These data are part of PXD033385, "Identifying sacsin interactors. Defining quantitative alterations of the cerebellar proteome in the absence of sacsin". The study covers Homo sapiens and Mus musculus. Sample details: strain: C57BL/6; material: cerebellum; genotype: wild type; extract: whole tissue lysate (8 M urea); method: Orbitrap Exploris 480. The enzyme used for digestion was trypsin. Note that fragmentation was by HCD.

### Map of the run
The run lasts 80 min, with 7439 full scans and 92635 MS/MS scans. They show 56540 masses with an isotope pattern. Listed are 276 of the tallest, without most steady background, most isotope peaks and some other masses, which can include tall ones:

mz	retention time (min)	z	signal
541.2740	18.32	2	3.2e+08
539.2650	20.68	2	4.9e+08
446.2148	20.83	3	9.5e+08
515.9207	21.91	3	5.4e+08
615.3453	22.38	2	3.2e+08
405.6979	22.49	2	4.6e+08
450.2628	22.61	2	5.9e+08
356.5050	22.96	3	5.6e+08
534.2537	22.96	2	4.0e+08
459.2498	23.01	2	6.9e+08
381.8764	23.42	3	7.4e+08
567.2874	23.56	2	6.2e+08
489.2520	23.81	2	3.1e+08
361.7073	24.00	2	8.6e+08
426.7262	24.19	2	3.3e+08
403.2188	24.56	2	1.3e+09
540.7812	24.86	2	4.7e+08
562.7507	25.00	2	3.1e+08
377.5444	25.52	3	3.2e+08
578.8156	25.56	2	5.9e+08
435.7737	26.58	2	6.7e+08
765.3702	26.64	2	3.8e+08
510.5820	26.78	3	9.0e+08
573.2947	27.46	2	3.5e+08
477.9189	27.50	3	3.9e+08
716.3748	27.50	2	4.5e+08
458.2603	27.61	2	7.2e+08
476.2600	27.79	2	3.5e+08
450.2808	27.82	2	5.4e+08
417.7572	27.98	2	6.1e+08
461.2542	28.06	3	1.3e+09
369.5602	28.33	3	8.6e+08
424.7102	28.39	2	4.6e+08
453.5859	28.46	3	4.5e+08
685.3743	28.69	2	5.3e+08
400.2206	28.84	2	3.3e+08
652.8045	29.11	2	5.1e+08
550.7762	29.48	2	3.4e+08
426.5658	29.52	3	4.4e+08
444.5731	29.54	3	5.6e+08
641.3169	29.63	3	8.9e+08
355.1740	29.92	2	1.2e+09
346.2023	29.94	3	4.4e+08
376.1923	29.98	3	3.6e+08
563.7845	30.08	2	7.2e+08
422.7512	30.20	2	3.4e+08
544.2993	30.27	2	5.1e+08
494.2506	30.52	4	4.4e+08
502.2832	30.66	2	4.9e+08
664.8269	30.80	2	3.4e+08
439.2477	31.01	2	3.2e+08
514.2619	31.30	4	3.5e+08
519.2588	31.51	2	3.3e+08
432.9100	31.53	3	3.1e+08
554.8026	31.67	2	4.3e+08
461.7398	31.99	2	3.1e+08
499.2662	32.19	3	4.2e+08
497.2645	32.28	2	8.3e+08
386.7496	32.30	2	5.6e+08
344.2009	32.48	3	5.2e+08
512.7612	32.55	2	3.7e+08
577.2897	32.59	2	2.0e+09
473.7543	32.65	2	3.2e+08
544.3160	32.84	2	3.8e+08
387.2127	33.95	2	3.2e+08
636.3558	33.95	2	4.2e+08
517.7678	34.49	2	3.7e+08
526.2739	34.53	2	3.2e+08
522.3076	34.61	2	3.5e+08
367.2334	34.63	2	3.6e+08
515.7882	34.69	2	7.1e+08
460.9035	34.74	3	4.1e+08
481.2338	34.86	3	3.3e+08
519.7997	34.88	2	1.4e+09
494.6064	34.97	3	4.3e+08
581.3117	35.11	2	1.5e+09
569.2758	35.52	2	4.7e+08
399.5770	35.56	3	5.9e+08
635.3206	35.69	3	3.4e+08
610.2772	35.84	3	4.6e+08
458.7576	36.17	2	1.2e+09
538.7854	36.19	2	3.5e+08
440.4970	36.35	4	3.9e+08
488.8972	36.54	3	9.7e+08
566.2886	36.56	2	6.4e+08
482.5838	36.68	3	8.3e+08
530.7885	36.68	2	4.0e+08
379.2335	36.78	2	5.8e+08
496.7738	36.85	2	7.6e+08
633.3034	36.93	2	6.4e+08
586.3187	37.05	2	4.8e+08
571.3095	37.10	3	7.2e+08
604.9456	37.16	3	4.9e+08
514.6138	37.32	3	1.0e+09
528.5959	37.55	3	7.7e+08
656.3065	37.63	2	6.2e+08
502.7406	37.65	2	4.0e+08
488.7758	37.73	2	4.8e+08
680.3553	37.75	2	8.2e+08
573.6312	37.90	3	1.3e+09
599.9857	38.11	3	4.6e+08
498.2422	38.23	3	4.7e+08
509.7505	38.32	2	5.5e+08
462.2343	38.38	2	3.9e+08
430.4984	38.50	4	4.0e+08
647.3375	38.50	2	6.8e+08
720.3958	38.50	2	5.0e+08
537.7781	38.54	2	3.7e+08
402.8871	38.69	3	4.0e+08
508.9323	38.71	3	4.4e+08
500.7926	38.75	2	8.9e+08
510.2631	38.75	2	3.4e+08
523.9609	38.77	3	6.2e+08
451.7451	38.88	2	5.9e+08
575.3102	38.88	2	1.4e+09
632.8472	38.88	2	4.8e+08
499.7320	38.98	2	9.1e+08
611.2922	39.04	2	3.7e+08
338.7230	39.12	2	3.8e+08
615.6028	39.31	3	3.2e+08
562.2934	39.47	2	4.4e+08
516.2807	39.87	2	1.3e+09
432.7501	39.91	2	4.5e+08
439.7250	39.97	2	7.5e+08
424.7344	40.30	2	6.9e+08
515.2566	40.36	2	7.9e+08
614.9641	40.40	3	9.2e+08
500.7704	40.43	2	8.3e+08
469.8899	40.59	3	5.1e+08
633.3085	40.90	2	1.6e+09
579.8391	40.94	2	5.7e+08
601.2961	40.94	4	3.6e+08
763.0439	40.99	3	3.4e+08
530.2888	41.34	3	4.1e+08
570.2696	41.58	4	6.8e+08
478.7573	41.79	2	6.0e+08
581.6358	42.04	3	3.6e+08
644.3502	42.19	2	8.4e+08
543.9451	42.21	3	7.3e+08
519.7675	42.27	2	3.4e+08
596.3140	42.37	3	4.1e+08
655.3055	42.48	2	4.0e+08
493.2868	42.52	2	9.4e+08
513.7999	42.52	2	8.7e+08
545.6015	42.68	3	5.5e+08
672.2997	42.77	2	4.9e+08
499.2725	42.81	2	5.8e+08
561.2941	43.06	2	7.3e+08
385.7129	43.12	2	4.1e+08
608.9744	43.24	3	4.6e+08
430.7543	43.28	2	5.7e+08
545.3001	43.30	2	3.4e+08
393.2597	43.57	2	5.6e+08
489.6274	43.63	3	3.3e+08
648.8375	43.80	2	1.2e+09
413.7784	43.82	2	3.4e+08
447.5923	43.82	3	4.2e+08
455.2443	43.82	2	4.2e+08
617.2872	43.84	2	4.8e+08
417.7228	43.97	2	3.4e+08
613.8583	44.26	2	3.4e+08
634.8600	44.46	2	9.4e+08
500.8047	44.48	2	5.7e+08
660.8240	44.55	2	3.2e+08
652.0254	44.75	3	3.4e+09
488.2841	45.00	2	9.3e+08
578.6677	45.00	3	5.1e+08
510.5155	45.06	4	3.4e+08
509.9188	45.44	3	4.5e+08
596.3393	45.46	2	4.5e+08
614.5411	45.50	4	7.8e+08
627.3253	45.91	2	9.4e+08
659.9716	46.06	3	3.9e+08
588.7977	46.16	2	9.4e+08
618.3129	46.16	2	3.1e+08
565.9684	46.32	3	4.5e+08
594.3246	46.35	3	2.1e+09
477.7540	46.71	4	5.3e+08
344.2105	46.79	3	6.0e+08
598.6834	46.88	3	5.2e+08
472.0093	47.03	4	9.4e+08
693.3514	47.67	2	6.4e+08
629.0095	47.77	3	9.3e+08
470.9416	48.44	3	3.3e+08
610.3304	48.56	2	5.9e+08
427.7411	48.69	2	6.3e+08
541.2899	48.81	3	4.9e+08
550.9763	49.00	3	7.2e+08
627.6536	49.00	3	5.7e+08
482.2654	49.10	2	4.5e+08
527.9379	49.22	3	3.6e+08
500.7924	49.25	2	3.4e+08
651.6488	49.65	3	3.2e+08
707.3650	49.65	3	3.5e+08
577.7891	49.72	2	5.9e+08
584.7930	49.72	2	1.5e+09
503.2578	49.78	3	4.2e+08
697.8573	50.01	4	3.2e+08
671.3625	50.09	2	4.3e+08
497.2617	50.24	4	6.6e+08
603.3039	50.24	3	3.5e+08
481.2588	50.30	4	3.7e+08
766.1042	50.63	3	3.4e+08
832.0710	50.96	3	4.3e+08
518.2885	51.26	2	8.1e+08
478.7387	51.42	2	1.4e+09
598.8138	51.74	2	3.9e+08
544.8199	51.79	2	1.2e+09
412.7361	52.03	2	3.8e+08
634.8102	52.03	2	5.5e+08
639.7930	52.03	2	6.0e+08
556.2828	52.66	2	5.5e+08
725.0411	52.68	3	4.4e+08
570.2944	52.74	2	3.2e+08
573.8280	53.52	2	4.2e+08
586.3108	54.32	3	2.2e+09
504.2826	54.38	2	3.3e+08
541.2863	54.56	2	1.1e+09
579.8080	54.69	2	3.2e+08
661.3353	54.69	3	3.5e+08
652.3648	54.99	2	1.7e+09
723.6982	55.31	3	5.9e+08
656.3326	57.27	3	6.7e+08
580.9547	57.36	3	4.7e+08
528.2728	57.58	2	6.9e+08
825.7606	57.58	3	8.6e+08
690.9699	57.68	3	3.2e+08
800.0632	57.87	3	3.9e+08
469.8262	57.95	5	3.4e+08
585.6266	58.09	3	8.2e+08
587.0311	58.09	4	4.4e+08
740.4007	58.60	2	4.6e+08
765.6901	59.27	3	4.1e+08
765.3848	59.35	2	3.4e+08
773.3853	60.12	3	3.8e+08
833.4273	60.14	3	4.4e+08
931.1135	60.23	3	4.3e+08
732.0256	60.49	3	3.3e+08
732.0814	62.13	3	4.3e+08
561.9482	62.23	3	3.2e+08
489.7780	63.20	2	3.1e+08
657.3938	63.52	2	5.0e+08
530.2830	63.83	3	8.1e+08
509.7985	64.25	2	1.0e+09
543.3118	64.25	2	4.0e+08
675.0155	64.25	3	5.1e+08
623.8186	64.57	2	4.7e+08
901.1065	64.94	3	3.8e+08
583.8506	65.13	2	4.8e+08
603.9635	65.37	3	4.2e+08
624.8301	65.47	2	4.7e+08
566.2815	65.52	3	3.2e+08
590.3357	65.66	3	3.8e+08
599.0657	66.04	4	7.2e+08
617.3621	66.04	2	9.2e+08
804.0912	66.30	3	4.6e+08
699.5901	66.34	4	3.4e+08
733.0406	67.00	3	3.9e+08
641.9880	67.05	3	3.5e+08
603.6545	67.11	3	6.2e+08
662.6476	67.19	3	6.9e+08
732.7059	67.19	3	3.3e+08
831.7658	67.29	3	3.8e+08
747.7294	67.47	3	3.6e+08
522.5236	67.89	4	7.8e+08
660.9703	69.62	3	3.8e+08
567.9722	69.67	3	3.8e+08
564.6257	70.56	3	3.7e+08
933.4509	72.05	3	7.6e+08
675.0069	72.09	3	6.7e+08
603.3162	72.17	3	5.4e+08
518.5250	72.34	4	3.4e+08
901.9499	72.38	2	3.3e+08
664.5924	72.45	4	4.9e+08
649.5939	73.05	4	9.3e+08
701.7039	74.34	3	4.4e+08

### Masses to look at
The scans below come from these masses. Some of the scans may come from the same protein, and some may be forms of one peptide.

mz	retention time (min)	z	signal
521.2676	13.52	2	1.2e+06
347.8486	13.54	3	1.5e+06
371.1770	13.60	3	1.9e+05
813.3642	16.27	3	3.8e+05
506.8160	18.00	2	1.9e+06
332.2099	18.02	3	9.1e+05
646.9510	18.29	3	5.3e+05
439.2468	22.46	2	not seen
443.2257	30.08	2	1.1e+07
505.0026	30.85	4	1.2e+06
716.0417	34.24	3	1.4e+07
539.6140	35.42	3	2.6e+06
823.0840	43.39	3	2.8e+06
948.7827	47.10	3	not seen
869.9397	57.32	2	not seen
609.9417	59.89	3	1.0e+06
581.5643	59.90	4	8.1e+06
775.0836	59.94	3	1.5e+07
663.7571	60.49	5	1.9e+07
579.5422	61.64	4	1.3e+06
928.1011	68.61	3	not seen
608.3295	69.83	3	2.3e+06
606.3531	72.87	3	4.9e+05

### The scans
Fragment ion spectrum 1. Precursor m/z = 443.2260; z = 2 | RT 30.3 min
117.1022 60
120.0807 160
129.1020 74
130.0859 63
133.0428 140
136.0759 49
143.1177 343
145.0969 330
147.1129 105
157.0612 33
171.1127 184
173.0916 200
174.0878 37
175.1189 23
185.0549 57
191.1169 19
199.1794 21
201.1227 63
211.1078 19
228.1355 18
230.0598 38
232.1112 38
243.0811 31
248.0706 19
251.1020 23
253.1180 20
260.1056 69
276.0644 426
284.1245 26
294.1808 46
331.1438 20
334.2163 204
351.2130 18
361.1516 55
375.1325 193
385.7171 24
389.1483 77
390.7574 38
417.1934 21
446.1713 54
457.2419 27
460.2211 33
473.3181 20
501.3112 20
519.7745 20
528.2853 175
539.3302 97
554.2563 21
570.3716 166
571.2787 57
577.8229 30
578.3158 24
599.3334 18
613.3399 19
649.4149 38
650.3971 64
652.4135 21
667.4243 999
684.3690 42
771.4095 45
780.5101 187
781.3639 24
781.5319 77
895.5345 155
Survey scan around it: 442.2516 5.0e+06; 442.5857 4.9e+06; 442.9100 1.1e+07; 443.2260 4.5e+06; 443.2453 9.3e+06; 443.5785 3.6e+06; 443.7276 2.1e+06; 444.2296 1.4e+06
Peak identities:
* 120.08 = imm(F)
* 129.10 = y(1)-H2O
* 130.09 = y(1)-NH3
* 136.08 = imm(Y)
* 147.11 = y(1)
* 174.09 = a(2)
* 185.05 = b(2)-NH3
* 294.18 = y(2)
* 457.24 = y(3)
* 554.26 = y(4)-NH3
* 571.28 = y(4)
* 684.37 = y(5)
* 771.41 = y(6)
Suggested sequence: NSLNYFK, 0.90
From: Rho guanine nucleotide exchange factor 33 (Arhgef33, Q8BW86)
Probably co-isolated: VAVC[+57.0215]DIPPRGLK [z=3] - b(2) 171.11, y(4) 473.32, y(5) 570.37, y(6) 667.42, y(7) 780.51, y(8) 895.53

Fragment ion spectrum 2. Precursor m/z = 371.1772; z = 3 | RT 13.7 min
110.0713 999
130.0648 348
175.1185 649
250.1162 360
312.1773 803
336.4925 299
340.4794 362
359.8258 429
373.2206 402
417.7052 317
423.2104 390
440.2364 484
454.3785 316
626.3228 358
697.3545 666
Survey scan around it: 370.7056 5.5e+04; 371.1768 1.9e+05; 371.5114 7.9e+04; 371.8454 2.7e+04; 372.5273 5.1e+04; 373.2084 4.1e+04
Peak identities:
* 110.07 = imm(H)
* 175.12 = y(1)
* 250.12 = a(2)
* 312.18 = y(2)
* 417.71 = y(6) 2+
* 423.21 = y(3)-NH3
* 440.24 = y(3)
* 626.32 = y(4)
* 697.35 = y(5)
Suggested sequence: NYHAWQHR, 0.99
From: Protein farnesyltransferase/geranylgeranyltransferase type-1 subunit alpha (Fnta, Q61239)

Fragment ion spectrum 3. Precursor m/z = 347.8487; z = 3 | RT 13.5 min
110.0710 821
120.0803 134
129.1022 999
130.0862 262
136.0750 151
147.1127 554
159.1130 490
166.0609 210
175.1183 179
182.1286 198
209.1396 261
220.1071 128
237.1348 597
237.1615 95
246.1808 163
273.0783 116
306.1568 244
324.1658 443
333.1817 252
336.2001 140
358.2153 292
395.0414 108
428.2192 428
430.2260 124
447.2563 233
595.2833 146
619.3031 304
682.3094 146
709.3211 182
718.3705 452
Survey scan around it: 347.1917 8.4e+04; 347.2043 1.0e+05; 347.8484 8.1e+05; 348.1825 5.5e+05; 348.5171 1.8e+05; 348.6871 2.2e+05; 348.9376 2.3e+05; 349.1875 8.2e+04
Peak identities:
* 110.07 = imm(H)
* 129.10 = y(1)-H2O
* 130.09 = y(1)-NH3
* 147.11 = y(1)
* 159.11 = a(2)
* 209.14 = int. VH-CO
* 237.13 = int. VH
* 246.18 = y(2)
* 306.16 = b(3)-H2O
* 324.17 = b(3)
* 336.20 = int. VHV
* 428.22 = y(8) 2+
* 430.23 = y(4)-NH3
* 447.26 = y(4)
* 595.28 = b(6)
* 619.30 = y(6)
* 682.31 = b(7)
* 718.37 = y(7)
Suggested sequence: SVHVGDSNVK, 0.99
From: Rho guanine nucleotide exchange factor 33 (Arhgef33, Q8BW86)

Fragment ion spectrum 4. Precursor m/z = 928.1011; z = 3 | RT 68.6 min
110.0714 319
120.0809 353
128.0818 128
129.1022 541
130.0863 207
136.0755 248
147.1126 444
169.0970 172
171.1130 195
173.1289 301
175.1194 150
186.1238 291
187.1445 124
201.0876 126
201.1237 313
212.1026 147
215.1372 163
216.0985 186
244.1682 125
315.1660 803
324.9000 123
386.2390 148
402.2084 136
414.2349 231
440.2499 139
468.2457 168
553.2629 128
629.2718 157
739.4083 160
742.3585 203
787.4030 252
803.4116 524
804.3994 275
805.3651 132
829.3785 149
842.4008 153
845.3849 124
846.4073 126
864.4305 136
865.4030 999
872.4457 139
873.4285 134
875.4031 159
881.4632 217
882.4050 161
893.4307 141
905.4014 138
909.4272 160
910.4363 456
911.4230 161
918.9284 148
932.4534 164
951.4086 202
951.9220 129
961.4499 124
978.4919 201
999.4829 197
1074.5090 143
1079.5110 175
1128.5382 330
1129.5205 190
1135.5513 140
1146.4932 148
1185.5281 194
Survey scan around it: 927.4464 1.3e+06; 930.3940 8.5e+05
Peak identities:
* 120.08 = imm(F)
* 129.10 = y(1)-H2O
* 130.09 = y(1)-NH3
* 136.08 = imm(Y)
* 147.11 = y(1)
* 173.13 = a(2)
* 201.12 = b(2)
* 315.17 = b(3)
* 386.24 = a(4)
* 414.23 = b(4)
* 468.25 = int. PEAGL
* 553.26 = y(4)
* 864.43 = b(9)-NH3
* 865.40 = y(7)
* 881.46 = b(9)
* 951.41 = y(16) 2+
* 961.45 = y(8)-NH3
* 978.49 = y(8)
Suggested sequence: SINVPEAGLPSDDFTNM[+15.9949]LPSQNYEK, 0.90
From: Rho guanine nucleotide exchange factor 33 (Arhgef33, Q8BW86)

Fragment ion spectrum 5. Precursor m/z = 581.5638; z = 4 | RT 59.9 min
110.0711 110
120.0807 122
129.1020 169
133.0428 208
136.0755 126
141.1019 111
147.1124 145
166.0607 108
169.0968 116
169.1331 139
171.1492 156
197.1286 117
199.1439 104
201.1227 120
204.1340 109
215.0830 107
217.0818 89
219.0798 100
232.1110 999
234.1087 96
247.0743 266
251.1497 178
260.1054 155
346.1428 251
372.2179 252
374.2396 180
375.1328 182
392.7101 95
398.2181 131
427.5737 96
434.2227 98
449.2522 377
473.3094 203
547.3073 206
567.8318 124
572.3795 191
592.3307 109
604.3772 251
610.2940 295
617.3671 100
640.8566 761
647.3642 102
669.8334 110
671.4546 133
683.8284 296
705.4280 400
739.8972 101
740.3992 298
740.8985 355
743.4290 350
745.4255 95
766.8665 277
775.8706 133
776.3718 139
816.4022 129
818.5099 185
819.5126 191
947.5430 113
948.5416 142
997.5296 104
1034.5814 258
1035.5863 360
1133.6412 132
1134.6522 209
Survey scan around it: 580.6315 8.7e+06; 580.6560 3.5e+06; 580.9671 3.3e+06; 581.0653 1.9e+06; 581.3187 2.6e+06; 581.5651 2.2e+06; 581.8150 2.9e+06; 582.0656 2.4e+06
Peak identities:
* 120.08 = imm(F)
* 427.57 = y(12) 3+
* 592.33 = y(11) 2+
* 640.86 = y(12) 2+
* 745.43 = y(14)-H2O 2+
* 816.40 = b(7)
Suggested sequence: PFVELETNLPASRIPAGLENR, 0.60
From: D-dopachrome decarboxylase (Ddt, O35215), if the peptide is right
Probably co-isolated: C[+57.0215]VDMVVSELTSTIRK [z=3] - y(1) 147.11, b(2) 260.11, b(3) 375.13, y(5) 604.38, y(6) 705.43, y(7) 818.51, y(9) 1034.58

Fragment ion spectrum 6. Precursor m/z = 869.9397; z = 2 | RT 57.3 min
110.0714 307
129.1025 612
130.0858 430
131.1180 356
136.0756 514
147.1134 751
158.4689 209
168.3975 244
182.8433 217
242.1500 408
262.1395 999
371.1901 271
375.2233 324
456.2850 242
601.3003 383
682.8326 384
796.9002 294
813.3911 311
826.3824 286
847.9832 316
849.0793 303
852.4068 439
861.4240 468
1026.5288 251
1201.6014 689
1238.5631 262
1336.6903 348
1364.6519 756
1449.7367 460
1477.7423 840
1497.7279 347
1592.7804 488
Peak identities:
* 129.10 = y(1)-H2O
* 130.09 = y(1)-NH3
* 136.08 = imm(Y)
* 147.11 = y(1)
* 242.15 = b(2)
* 262.14 = y(2)
* 371.19 = b(3)
* 375.22 = y(3)
* 601.30 = b(10) 2+
* 682.83 = b(11) 2+
* 796.90 = b(13) 2+
* 813.39 = y(13) 2+
* 852.41 = b(7)-NH3
* 861.42 = prec-NH3 2+
* 1026.53 = y(8)
* 1201.60 = b(10)
* 1238.56 = y(10)-NH3
* 1364.65 = b(11)
* 1477.74 = b(12)
* 1497.73 = y(12)
* 1592.78 = b(13)
Suggested sequence: LQELNDRFANYIDK, 0.99
From: Vimentin (Vim, P20152)

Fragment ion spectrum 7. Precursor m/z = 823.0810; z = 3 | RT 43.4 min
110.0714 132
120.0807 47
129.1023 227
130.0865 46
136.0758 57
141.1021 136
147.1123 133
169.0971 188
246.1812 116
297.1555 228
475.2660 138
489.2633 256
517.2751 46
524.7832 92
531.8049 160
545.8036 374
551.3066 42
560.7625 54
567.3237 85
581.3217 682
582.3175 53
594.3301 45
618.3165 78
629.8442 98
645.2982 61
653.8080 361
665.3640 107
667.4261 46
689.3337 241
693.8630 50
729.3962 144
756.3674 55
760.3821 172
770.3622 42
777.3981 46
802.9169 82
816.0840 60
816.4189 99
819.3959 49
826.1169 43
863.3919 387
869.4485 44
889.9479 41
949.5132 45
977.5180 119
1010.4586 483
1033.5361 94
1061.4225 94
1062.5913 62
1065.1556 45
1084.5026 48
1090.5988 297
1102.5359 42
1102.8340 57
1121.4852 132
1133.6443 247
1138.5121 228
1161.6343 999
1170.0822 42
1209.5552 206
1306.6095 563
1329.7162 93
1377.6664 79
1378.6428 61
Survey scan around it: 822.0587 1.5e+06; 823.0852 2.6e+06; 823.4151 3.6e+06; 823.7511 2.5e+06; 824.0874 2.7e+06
Peak identities:
* 110.07 = imm(H)
* 120.08 = imm(F)
* 129.10 = y(1)-H2O
* 130.09 = y(1)-NH3
* 141.10 = int. AP-CO
* 147.11 = y(1)
* 169.10 = int. AP
* 246.18 = y(2)
* 297.16 = int. PAQ
* 489.26 = y(4)
* 545.80 = b(9) 2+
* 551.31 = b(4)
* 560.76 = y(10)-H2O 2+
* 581.32 = b(10) 2+
* 629.84 = b(11) 2+
* 645.30 = y(12)-NH3 2+
* 653.81 = y(12) 2+
* 665.36 = b(12) 2+
* 729.40 = b(13) 2+
* 760.38 = y(7)
* 777.40 = b(6)
* 863.39 = y(8)
* 889.95 = b(16) 2+
* 977.52 = b(8)
* 1010.46 = y(9)
* 1090.60 = b(9)
* 1102.54 = b(20)-H2O 2+
* 1121.49 = y(10)-NH3
* 1133.64 = a(10)
* 1138.51 = y(10)
* 1161.63 = b(10)
* 1170.08 = y(21) 2+
* 1209.56 = y(11)
* 1306.61 = y(12)
* 1329.72 = b(12)
Suggested sequence: KHERPESLLAPAQFCAAEQDVK, 0.99
From: Rho guanine nucleotide exchange factor 33 (Arhgef33, Q8BW86)

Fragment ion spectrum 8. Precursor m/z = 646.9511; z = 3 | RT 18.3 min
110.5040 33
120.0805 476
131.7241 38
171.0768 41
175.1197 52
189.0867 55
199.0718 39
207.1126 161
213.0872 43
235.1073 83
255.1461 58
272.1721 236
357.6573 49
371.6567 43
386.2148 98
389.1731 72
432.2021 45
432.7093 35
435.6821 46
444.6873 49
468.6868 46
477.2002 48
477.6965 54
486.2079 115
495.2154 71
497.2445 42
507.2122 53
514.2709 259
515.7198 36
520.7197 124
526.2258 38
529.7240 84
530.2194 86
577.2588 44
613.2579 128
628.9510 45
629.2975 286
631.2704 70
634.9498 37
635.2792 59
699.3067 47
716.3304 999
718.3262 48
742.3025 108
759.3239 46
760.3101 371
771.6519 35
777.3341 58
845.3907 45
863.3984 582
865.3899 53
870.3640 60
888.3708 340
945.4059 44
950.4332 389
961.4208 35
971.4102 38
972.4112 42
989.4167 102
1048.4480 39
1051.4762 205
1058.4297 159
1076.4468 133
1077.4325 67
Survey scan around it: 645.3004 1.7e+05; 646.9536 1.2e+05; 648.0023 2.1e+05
Peak identities:
* 120.08 = imm(F)
* 171.08 = int. TS-H2O
* 175.12 = y(1)
* 189.09 = int. TS
* 207.11 = int. SF-CO
* 235.11 = int. SF
* 255.15 = y(2)-NH3
* 272.17 = y(2)
* 371.66 = b(6)-H2O 2+
* 386.21 = y(3)
* 432.20 = y(7) 2+
* 435.68 = b(7)-H2O 2+
* 444.69 = b(7) 2+
* 486.21 = b(8)-H2O 2+
* 495.22 = b(8) 2+
* 497.24 = y(4)-NH3
* 514.27 = y(4)
* 526.23 = b(4)-H2O
* 529.72 = b(9)-H2O 2+
* 530.22 = b(9)-NH3 2+
* 613.26 = b(5)-H2O
* 629.30 = y(5)
* 631.27 = b(5)
* 699.31 = y(6)-NH3
* 716.33 = y(6)
* 742.30 = b(6)-H2O
* 760.31 = b(6)
* 845.39 = y(7)-H2O
* 863.40 = y(7)
* 870.36 = b(7)-H2O
* 888.37 = b(7)
* 950.43 = y(8)
* 961.42 = a(8)
* 971.41 = b(8)-H2O
* 972.41 = b(8)-H2O isotope
* 989.42 = b(8)
* 1048.45 = a(9)
* 1051.48 = y(9)
* 1058.43 = b(9)-H2O
* 1076.45 = b(9)
Suggested sequence: EERESEQTSFSDQNPR, 0.99
From: Rho guanine nucleotide exchange factor 33 (Arhgef33, Q8BW86)

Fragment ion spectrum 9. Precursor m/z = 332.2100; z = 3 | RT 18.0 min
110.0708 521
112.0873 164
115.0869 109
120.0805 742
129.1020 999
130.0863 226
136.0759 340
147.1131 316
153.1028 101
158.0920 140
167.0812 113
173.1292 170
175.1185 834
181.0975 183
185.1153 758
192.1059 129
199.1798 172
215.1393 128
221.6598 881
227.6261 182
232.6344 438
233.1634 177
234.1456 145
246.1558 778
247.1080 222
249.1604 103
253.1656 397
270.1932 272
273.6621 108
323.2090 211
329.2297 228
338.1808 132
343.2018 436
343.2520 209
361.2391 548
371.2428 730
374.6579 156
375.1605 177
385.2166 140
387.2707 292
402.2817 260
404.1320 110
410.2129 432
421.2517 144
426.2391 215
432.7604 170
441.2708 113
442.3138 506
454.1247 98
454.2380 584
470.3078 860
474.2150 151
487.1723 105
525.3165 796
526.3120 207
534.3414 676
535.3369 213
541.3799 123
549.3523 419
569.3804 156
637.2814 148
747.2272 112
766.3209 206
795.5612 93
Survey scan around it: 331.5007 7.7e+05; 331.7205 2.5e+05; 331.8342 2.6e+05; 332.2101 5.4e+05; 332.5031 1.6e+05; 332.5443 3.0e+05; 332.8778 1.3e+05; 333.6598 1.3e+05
Peak identities:
* 112.09 = imm(R-NH3)
* 158.09 = y(1)-NH3
* 175.12 = y(1)
* 246.16 = y(2)
* 253.17 = b(2)-NH3
* 270.19 = b(2)
* 343.25 = a(3)
* 371.24 = b(3)
* 426.24 = y(4)
* 432.76 = y(8)-NH3 2+
* 441.27 = y(8) 2+
* 442.31 = a(4)
* 470.31 = b(4)
* 525.32 = y(5)
* 541.38 = a(5)
* 569.38 = b(5)
Suggested sequence: LRTVVT[-18.0106]PAR, 0.85
From: Acyl-protein thioesterase 2 (Lypla2, Q9WTL7)

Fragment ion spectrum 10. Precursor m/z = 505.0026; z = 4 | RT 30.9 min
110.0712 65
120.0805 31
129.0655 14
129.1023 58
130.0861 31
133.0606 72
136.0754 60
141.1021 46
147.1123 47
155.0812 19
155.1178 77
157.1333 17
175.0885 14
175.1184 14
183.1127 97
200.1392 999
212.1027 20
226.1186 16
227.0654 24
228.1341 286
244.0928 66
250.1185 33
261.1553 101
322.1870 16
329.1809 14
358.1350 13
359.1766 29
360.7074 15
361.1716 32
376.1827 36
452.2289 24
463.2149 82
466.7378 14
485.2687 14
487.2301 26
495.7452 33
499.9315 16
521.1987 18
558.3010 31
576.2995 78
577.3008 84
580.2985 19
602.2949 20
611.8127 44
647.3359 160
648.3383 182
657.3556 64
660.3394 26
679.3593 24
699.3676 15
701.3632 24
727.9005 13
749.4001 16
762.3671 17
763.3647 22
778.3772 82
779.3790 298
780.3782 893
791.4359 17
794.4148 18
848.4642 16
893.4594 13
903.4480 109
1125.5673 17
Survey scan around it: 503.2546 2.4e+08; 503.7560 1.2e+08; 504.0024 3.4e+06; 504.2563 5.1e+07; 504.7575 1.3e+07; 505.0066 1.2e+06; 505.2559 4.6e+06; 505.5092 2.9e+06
Peak identities: -
Suggested sequence: no confident match
Part of the spectrum fits: VKQDMPPPGGYGPIDYKR [z=4] - y(1) 175.12, b(5) 602.29, y(6) 791.44, y(7) 848.46, b(8) 893.46, y(10) 1125.57

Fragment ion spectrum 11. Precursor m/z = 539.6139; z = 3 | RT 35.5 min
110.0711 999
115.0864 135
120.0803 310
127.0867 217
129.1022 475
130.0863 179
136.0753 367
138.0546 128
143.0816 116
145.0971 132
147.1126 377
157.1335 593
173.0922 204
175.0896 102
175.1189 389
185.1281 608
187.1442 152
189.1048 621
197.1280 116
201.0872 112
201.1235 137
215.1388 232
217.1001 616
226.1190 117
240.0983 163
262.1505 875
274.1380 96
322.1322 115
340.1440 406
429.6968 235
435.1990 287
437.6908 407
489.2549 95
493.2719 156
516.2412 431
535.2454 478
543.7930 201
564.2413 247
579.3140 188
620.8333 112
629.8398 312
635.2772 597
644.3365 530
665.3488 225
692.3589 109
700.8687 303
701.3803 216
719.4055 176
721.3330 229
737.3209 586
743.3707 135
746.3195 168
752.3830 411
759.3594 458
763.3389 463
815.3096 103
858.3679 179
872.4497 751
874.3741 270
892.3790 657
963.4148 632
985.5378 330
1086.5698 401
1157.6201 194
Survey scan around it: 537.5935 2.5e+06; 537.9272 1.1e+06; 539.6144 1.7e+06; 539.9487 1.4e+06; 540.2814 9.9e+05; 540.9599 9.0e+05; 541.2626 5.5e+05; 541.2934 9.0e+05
Peak identities:
* 175.12 = y(1)
* 189.10 = a(2)
* 217.10 = b(2)
* 274.14 = int. TAT
* 493.27 = y(8) 2+
* 516.24 = y(4)
* 543.79 = y(9) 2+
* 579.31 = y(10) 2+
* 620.83 = y(11)-H2O 2+
* 629.84 = y(11) 2+
* 644.34 = y(5)
* 665.35 = y(12) 2+
* 692.36 = y(13)-NH3 2+
* 700.87 = y(13) 2+
* 743.37 = y(14)-H2O 2+
* 752.38 = y(14) 2+
* 759.36 = y(6)
* 872.45 = y(7)
* 985.54 = y(8)
* 1086.57 = y(9)
* 1157.62 = y(10)
Suggested sequence: LCAATATILDKPEDR, 0.99
From: D-dopachrome decarboxylase (Ddt, O35215)

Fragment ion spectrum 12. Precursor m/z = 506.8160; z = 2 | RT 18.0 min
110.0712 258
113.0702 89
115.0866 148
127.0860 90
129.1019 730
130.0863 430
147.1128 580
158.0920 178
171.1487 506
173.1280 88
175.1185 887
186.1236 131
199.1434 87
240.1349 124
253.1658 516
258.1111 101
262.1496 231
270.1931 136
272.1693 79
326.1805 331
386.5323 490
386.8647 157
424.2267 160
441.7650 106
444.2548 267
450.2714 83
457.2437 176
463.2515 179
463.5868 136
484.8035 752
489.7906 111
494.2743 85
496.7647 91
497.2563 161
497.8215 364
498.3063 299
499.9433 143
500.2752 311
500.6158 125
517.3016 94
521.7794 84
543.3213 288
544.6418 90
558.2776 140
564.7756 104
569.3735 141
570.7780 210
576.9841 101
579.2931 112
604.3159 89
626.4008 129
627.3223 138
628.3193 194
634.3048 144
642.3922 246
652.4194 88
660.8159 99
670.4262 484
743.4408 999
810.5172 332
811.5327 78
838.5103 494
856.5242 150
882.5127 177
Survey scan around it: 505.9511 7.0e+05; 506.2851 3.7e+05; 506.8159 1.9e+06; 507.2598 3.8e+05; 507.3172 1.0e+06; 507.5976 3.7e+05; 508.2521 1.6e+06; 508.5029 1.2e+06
Relative to scan 9, this peptide measures about 18.01 Da heavier. The peaks in common include scan 9's b(2), b(5) and y(1). Moved by the same mass, divided by the ion's charge: scan 9's y(4) to 444.25, y(5) to 543.32, y(8) 2+ to 450.27.
Peak identities:
* 158.09 = y(1)-NH3
* 175.12 = y(1)
* 253.17 = b(2)-NH3
* 270.19 = b(2)
* 272.17 = y(5) 2+
* 326.18 = y(3)-NH3
* 441.77 = y(8)-NH3 2+
* 444.25 = y(4)
* 450.27 = y(8) 2+
* 498.31 = prec-NH3 2+
* 543.32 = y(5)
* 569.37 = b(5)
* 642.39 = y(6)
* 652.42 = b(6)-H2O
* 670.43 = b(6)
* 743.44 = y(7)
* 810.52 = a(8)
* 838.51 = b(8)
* 882.51 = y(8)-NH3
Suggested sequence: LRTVVTPAR, 0.99
From: Acyl-protein thioesterase 2 (Lypla2, Q9WTL7)

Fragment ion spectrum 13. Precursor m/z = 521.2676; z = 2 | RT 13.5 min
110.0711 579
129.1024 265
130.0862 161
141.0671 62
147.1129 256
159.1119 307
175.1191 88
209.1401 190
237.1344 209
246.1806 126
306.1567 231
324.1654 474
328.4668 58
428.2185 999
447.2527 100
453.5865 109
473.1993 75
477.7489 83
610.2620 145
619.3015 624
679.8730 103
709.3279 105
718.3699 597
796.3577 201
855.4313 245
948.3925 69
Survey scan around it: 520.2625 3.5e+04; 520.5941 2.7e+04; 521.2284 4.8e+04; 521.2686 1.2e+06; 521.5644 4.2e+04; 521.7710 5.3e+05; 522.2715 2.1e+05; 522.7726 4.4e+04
The same neutral mass as scan 3, at another charge and at about the same time. Shared peaks include that scan's b(3), y(1), y(2), y(4), y(6), y(7) and y(8) 2+.
Peak identities:
* 110.07 = imm(H)
* 129.10 = y(1)-H2O
* 130.09 = y(1)-NH3
* 147.11 = y(1)
* 159.11 = a(2)
* 209.14 = int. VH-CO
* 237.13 = int. VH
* 246.18 = y(2)
* 306.16 = b(3)-H2O
* 324.17 = b(3)
* 428.22 = y(8) 2+
* 447.25 = y(4)
* 477.75 = y(9) 2+
* 619.30 = y(6)
* 718.37 = y(7)
* 796.36 = b(8)
* 855.43 = y(8)
Suggested sequence: SVHVGDSNVK, 0.99
From: Rho guanine nucleotide exchange factor 33 (Arhgef33, Q8BW86)

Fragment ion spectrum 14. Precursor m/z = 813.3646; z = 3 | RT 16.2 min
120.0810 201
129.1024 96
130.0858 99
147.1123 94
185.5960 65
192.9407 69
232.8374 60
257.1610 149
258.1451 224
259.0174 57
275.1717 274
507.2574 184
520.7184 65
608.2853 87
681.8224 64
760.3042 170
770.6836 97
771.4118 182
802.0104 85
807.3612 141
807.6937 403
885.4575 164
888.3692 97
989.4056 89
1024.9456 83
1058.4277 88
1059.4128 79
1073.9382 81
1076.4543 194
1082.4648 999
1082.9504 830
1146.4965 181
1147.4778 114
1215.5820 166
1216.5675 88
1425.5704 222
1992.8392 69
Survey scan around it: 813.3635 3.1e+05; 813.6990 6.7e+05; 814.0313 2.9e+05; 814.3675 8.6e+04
Relative to scan 8, this peptide measures about 499.24 Da heavier. Shared peaks include scan 8's b(6), b(7), b(8) and b(9). Moved by the same mass, divided by the ion's charge: that scan's y(2) to 771.41 (y(6) here), y(3) to 885.46 (y(7) here), y(6) to 1215.58 (y(10) here), y(7) 2+ to 681.82 (y(11) 2+ here).
Peak identities:
* 120.08 = imm(F)
* 129.10 = y(1)-H2O
* 130.09 = y(1)-NH3
* 147.11 = y(1)
* 257.16 = y(2)-H2O
* 258.15 = y(2)-NH3
* 275.17 = y(2)
* 507.26 = y(8) 2+
* 608.29 = y(10) 2+
* 681.82 = y(11) 2+
* 760.30 = b(6)
* 771.41 = y(6)
* 807.36 = prec-H2O 3+
* 807.69 = prec-NH3 3+
* 885.46 = y(7)
* 888.37 = b(7)
* 989.41 = b(8)
* 1024.95 = b(17) 2+
* 1058.43 = b(9)-H2O
* 1059.41 = b(9)-NH3
* 1073.94 = b(18)-NH3 2+
* 1076.45 = b(9)
* 1082.46 = b(18) 2+
* 1146.50 = b(19) 2+
* 1215.58 = y(10)
* 1425.57 = b(12)
Suggested sequence: EERESEQTSFSDQNPRQDQK, 0.99
From: Rho guanine nucleotide exchange factor 33 (Arhgef33, Q8BW86)

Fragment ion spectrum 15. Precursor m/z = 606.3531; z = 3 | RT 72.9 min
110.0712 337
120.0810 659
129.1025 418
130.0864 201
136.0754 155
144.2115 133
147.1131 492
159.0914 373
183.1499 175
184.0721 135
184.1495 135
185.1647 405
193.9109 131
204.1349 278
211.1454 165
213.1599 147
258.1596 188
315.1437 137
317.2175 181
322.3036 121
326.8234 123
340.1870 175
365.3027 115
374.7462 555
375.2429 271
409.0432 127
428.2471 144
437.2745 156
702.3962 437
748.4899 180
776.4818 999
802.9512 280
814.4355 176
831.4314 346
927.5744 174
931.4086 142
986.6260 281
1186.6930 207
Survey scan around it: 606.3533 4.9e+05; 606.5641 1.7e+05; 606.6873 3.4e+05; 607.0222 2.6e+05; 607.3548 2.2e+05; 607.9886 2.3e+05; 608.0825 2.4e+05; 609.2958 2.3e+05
Peak identities:
* 120.08 = imm(F)
* 129.10 = y(1)-H2O
* 130.09 = y(1)-NH3
* 147.11 = y(1)
* 159.09 = imm(W)
* 183.15 = int. PL-CO
* 185.16 = a(2)
* 204.13 = y(2)
* 211.15 = int. PL
* 213.16 = b(2)
* 315.14 = int. WQ
* 317.22 = y(3)
* 340.19 = int. PLE
* 428.25 = y(4)-NH3
* 437.27 = b(7) 2+
* 702.40 = y(6)
* 748.49 = a(6)
* 776.48 = b(6)
* 802.95 = y(13) 2+
* 831.43 = y(7)
* 986.63 = b(8)
* 1186.69 = b(10)
Suggested sequence: IVIRFFPLEAWQIGK, 0.99
From: D-dopachrome decarboxylase (Ddt, O35215)

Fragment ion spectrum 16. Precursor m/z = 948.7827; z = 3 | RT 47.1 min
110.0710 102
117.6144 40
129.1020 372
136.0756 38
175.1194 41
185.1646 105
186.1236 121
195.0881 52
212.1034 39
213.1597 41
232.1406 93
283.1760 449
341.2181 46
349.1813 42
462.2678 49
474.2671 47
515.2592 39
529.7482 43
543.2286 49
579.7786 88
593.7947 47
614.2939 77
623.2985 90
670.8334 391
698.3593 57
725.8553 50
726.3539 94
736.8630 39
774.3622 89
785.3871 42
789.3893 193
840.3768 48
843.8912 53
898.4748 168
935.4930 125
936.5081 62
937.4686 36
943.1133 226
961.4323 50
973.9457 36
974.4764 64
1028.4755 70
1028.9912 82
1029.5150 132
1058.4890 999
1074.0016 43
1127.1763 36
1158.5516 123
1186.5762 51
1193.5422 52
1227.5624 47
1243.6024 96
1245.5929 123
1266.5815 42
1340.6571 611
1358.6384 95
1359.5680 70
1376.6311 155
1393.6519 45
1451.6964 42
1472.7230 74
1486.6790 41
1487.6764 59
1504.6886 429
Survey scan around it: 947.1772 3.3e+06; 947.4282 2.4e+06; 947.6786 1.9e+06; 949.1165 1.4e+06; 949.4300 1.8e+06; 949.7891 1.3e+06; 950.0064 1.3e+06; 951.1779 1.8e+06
Peak identities:
* 175.12 = y(1)
* 186.12 = b(2)
* 232.14 = y(2)
* 283.18 = int. PGK
* 474.27 = y(4)
* 515.26 = b(9) 2+
* 529.75 = y(9) 2+
* 579.78 = b(10) 2+
* 593.79 = y(10) 2+
* 614.29 = b(11)-H2O 2+
* 623.30 = b(11) 2+
* 670.83 = y(12) 2+
* 698.36 = b(6)
* 725.86 = y(13)-H2O 2+
* 726.35 = y(13)-NH3 2+
* 785.39 = b(7)
* 789.39 = y(6)
* 843.89 = y(15) 2+
* 898.47 = b(8)
* 943.11 = prec-NH3 3+
* 961.43 = y(8)
* 973.95 = y(17) 2+
* 1028.48 = b(19) 2+
* 1029.52 = b(9)
* 1058.49 = y(9)
* 1074.00 = y(19) 2+
* 1158.55 = b(10)
* 1186.58 = y(10)
* 1193.54 = y(21)-NH3 2+
* 1227.56 = b(11)-H2O
* 1243.60 = y(11)
* 1245.59 = b(11)
* 1340.66 = y(12)
* 1358.64 = y(24) 2+
* 1376.63 = b(12)
* 1451.70 = y(13)-NH3
* 1486.68 = b(13)-H2O
* 1487.68 = b(13)-NH3
* 1504.69 = b(13)
Suggested sequence: KGQQQQSLMESMQPGKPGDWELEGR, 0.99
From: Rho guanine nucleotide exchange factor 33 (Arhgef33, Q8BW86)

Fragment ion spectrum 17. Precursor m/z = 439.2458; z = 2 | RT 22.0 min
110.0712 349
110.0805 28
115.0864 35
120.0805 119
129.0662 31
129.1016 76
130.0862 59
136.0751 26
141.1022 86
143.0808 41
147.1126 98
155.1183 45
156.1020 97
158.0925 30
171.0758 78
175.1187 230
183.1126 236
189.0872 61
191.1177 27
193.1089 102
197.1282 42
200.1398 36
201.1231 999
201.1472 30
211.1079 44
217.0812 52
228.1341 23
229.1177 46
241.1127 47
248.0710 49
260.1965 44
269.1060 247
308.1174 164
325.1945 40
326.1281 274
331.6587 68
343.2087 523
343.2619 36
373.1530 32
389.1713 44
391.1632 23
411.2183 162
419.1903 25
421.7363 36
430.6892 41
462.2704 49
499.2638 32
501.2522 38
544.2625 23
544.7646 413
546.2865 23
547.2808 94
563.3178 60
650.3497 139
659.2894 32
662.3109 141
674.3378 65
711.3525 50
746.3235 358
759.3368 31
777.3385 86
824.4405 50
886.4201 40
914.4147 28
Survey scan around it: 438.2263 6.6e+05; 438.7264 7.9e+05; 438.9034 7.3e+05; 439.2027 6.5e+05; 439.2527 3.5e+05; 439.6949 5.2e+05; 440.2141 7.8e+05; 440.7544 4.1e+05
Peak identities: -
Suggested sequence: no peptide assigned

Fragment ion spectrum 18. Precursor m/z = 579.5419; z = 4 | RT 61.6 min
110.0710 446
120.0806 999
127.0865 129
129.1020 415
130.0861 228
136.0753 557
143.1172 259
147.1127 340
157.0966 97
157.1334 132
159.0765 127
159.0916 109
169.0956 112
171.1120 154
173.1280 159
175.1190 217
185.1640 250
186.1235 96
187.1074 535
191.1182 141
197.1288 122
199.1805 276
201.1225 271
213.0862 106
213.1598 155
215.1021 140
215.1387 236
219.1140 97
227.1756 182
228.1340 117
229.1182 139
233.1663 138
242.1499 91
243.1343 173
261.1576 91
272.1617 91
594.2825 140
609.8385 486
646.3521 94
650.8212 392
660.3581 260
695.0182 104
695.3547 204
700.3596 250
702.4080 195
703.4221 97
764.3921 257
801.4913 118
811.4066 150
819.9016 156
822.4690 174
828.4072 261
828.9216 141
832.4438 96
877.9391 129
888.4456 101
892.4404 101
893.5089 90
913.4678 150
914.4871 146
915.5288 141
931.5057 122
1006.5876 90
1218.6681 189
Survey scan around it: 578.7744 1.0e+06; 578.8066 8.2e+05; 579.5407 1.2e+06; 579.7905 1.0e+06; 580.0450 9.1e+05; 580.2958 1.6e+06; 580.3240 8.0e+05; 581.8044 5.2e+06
Peak identities:
* 110.07 = imm(H)
* 120.08 = imm(F)
* 175.12 = y(1)
* 187.11 = a(2)
* 215.10 = b(2)
* 594.28 = y(9) 2+
* 646.35 = y(5)-H2O
* 650.82 = y(10) 2+
* 700.36 = y(11) 2+
* 764.39 = y(12) 2+
* 819.90 = y(13)-NH3 2+
* 828.41 = y(13) 2+
* 877.94 = y(14) 2+
* 913.47 = y(15) 2+
Suggested sequence: DVQFAVQQVLQEEHFDARR, 0.99
From: Acylamino-acid-releasing enzyme (Apeh, Q8R146)

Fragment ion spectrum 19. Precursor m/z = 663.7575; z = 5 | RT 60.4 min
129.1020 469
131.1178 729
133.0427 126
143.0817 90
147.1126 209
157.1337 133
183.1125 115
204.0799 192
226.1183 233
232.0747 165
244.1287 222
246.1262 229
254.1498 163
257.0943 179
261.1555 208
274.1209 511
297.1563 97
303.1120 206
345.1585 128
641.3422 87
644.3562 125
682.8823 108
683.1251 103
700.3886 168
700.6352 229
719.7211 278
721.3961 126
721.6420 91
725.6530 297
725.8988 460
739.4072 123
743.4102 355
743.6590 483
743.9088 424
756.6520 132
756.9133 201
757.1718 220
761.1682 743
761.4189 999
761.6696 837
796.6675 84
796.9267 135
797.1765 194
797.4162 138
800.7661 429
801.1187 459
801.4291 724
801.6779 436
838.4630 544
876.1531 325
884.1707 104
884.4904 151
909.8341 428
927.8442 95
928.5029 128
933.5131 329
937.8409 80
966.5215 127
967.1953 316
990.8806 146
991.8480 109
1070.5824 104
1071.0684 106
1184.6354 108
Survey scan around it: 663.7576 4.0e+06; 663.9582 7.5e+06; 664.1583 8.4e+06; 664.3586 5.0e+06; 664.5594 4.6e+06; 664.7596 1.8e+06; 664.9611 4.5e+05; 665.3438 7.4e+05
Peak identities:
* 129.10 = y(1)-H2O
* 133.04 = imm(C(cam))
* 147.11 = y(1)
* 244.13 = y(2)-NH3
* 246.13 = a(2)
* 261.16 = y(2)
* 274.12 = b(2)
* 303.11 = int. C[+57.0215]AA
* 345.16 = b(3)
* 644.36 = y(17) 3+
* 719.72 = y(19) 3+
* 800.77 = y(21) 3+
* 838.46 = y(22) 3+
* 876.15 = y(23) 3+
* 909.83 = y(24) 3+
* 933.51 = y(25) 3+
* 967.20 = y(26) 3+
* 990.88 = y(27) 3+
Suggested sequence: LC[+57.0215]AATATILDKPEDRVSVTIRPGMTLLMNK, 0.90
From: D-dopachrome decarboxylase (Ddt, O35215)

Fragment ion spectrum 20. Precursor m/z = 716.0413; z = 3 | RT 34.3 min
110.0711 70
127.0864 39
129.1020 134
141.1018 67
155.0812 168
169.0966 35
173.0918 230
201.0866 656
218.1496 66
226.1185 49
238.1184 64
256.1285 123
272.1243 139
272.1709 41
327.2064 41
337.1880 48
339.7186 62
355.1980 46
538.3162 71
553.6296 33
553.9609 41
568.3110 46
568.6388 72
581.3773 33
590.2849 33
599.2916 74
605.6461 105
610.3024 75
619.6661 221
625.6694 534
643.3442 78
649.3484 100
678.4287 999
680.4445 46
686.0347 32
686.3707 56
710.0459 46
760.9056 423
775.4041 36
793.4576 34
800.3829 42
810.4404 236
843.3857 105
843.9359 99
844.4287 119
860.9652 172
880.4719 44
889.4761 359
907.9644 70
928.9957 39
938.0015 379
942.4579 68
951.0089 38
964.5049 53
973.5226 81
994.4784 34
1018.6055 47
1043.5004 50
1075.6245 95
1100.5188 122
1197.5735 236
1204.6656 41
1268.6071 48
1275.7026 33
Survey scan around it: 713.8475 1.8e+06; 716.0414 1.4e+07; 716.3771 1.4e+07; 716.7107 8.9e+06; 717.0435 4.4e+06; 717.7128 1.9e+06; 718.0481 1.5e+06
Peak identities:
* 127.09 = int. PG-CO
* 141.10 = int. AP-CO
* 155.08 = int. PG
* 169.10 = int. AP
* 173.09 = a(2)
* 201.09 = b(2)
* 226.12 = int. APG
* 238.12 = int. PGT-H2O
* 256.13 = int. PGT
* 272.12 = b(3)
* 272.17 = y(2)
* 339.72 = y(6) 2+
* 355.20 = int. PGTV
* 538.32 = y(10) 2+
* 581.38 = y(5)
* 625.67 = y(19) 3+
* 649.35 = y(20) 3+
* 678.43 = y(6)
* 710.05 = prec-H2O 3+
* 760.91 = y(15) 2+
* 793.46 = y(7)
* 800.38 = b(9)
* 810.44 = y(16) 2+
* 860.97 = y(17) 2+
* 880.47 = y(18)-H2O 2+
* 889.48 = y(18) 2+
* 929.00 = y(19)-H2O 2+
* 938.00 = y(19) 2+
* 942.46 = b(11)
* 973.52 = y(20) 2+
* 1018.61 = y(9)
* 1075.62 = y(10)
* 1204.67 = y(11)
* 1275.70 = y(12)
Suggested sequence: AEAPGTVSSAAEGPKDPPVLPR, 0.99
From: NudC domain-containing protein 3 (Nudcd3, Q8R1N4)

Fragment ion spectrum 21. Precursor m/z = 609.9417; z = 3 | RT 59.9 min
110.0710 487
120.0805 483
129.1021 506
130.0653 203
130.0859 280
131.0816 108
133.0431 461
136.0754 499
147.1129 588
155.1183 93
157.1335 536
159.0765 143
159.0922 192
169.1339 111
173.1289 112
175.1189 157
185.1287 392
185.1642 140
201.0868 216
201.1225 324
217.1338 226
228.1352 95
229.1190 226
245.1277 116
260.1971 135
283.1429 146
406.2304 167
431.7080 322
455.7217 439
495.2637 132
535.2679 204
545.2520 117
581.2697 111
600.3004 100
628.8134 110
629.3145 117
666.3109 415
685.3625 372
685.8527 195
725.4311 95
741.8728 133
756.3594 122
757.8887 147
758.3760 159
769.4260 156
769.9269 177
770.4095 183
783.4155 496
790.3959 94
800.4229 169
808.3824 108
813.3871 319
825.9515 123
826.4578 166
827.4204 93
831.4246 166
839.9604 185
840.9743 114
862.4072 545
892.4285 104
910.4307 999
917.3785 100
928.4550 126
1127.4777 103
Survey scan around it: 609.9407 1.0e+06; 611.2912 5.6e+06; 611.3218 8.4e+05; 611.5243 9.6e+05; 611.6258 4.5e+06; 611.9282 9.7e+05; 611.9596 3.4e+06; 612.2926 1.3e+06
Peak identities:
* 120.08 = imm(F)
* 129.10 = y(1)-H2O
* 130.09 = y(1)-NH3
* 133.04 = imm(C(cam))
* 147.11 = y(1)
* 157.13 = a(2)
* 159.09 = imm(W)
* 185.13 = b(2)
* 201.12 = y(2)-NH3
* 406.23 = y(4)
* 455.72 = y(8) 2+
* 535.27 = y(5)
* 666.31 = y(6)
* 813.39 = y(7)
* 892.43 = y(8)-H2O
* 910.43 = y(8)
* 917.38 = b(8)
* 1127.48 = y(10)
Suggested sequence: ALAEEWGC[+57.0215]PFMETSAK with an M+1 precursor, 0.99
From: Ras-related protein Rap-2a (Rap2a, Q80ZJ1)

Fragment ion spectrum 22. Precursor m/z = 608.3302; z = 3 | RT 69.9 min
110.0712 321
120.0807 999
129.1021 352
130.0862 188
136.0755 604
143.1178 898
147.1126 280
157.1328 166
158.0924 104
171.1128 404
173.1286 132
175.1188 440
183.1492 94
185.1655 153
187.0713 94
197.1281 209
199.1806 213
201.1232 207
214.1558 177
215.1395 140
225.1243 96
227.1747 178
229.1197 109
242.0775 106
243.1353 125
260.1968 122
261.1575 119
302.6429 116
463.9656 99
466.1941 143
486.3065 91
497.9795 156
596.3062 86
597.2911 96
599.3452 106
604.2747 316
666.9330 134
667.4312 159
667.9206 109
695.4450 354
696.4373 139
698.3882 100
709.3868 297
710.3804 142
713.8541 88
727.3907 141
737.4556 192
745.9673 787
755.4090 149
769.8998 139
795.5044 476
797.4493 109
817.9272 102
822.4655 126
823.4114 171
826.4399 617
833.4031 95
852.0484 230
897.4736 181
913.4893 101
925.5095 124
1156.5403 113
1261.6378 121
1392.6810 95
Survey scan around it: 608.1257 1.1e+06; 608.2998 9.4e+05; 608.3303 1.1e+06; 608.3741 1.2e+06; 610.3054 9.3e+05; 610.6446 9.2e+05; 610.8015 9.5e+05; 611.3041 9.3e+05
Peak identities:
* 129.10 = y(1)-H2O
* 130.09 = y(1)-NH3
* 136.08 = imm(Y)
* 143.12 = a(2)
* 147.11 = y(1)
* 171.11 = b(2)
* 260.20 = y(2)
* 698.39 = b(6)
* 769.90 = y(12) 2+
* 797.45 = b(7)
* 817.93 = y(13)-NH3 2+
* 826.44 = y(13) 2+
* 897.47 = y(7)
* 925.51 = b(8)
Suggested sequence: AVLEREVQYTLEMIK with an M+1 precursor, 0.99
From: Protein farnesyltransferase/geranylgeranyltransferase type-1 subunit alpha (Fnta, Q61239)

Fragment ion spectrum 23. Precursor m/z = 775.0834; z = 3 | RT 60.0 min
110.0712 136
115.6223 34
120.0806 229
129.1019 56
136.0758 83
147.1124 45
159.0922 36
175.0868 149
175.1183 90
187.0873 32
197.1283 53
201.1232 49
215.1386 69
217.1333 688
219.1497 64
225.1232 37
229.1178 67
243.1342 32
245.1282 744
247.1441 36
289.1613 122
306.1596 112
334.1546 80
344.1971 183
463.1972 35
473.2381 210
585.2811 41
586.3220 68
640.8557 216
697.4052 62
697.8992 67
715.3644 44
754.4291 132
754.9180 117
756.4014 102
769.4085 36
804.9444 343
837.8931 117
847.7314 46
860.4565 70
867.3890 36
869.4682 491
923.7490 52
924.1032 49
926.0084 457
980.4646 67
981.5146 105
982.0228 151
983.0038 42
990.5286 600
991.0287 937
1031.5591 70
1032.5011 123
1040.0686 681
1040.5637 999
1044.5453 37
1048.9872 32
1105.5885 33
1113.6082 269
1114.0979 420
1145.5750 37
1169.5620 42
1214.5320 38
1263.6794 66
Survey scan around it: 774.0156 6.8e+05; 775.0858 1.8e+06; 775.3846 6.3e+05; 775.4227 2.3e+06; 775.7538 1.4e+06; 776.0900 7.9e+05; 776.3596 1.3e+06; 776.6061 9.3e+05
Peak identities:
* 120.08 = imm(F)
* 175.12 = y(1)
* 201.12 = int. VE-CO
* 215.14 = int. EL-CO
* 217.13 = a(2)
* 219.15 = int. FV-CO
* 225.12 = int. EL-H2O
* 229.12 = int. VE
* 243.13 = int. EL
* 245.13 = b(2)
* 247.14 = int. FV
* 289.16 = y(2)
* 344.20 = b(3)
* 473.24 = b(4)
* 586.32 = b(5)
* 640.86 = y(12) 2+
* 697.41 = y(13) 2+
* 715.36 = b(6)
* 754.43 = y(14) 2+
* 756.40 = y(7)
* 769.41 = prec-NH3 3+
* 804.94 = y(15) 2+
* 860.46 = y(16)-H2O 2+
* 926.01 = y(17) 2+
* 981.51 = y(18)-H2O 2+
* 982.02 = y(18)-NH3 2+
* 990.53 = y(18) 2+
* 991.03 = y(18) 2+ isotope
* 1031.56 = y(19)-NH3 2+
* 1040.07 = y(19) 2+
* 1040.56 = y(19) 2+ isotope
* 1113.61 = y(20) 2+
* 1263.68 = y(12)-NH3
Suggested sequence: PFVELETNLPASRIPAGLENR, 0.95
From: D-dopachrome decarboxylase (Ddt, O35215)

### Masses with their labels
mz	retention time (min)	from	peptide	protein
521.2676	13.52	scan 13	SVHVGDSNVK	Arhgef33
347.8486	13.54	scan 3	SVHVGDSNVK	Arhgef33
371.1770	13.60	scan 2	NYHAWQHR	Fnta
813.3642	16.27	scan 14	EERESEQTSFSDQNPRQDQK	Arhgef33
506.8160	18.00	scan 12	LRTVVTPAR	Lypla2
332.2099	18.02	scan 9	LRTVVT[-18.0106]PAR	Lypla2
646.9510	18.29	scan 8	EERESEQTSFSDQNPR	Arhgef33
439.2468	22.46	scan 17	not assigned	-
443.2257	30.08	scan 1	NSLNYFK	Arhgef33
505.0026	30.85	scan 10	not assigned	-
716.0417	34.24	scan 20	AEAPGTVSSAAEGPKDPPVLPR	Nudcd3
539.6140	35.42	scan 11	LCAATATILDKPEDR	Ddt
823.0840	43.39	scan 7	KHERPESLLAPAQFCAAEQDVK	Arhgef33
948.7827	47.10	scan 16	KGQQQQSLMESMQPGKPGDWELEGR	Arhgef33
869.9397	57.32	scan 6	LQELNDRFANYIDK	Vim
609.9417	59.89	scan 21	ALAEEWGC[+57.0215]PFMETSAK with an M+1 precursor	Rap2a
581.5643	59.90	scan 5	PFVELETNLPASRIPAGLENR (uncertain)	Ddt, if the peptide is right
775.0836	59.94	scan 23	PFVELETNLPASRIPAGLENR	Ddt
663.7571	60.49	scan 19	LC[+57.0215]AATATILDKPEDRVSVTIRPGMTLLMNK	Ddt
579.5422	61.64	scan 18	DVQFAVQQVLQEEHFDARR	Apeh
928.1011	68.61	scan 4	SINVPEAGLPSDDFTNM[+15.9949]LPSQNYEK	Arhgef33
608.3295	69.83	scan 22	AVLEREVQYTLEMIK with an M+1 precursor	Fnta
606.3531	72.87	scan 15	IVIRFFPLEAWQIGK	Ddt

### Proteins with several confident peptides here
- Scans 1, 3, 4, 7, 8, 13, 14 and 16: 7 peptides of Rho guanine nucleotide exchange factor 33 (Arhgef33, Q8BW86). These scans cover residues 74-80, 152-176, 182-191, 528-574 and 801-820 of its 850 residues.
- Scans 2 and 22: 2 peptides of Protein farnesyltransferase/geranylgeranyltransferase type-1 subunit alpha (Fnta, Q61239). These scans cover residues 199-206 and 254-268 of its 377 residues.
- Scans 11, 15, 19 and 23: 4 peptides of D-dopachrome decarboxylase (Ddt, O35215). These scans cover residues 2-52 and 96-110 of its 118 residues. Scan 5 may belong here too.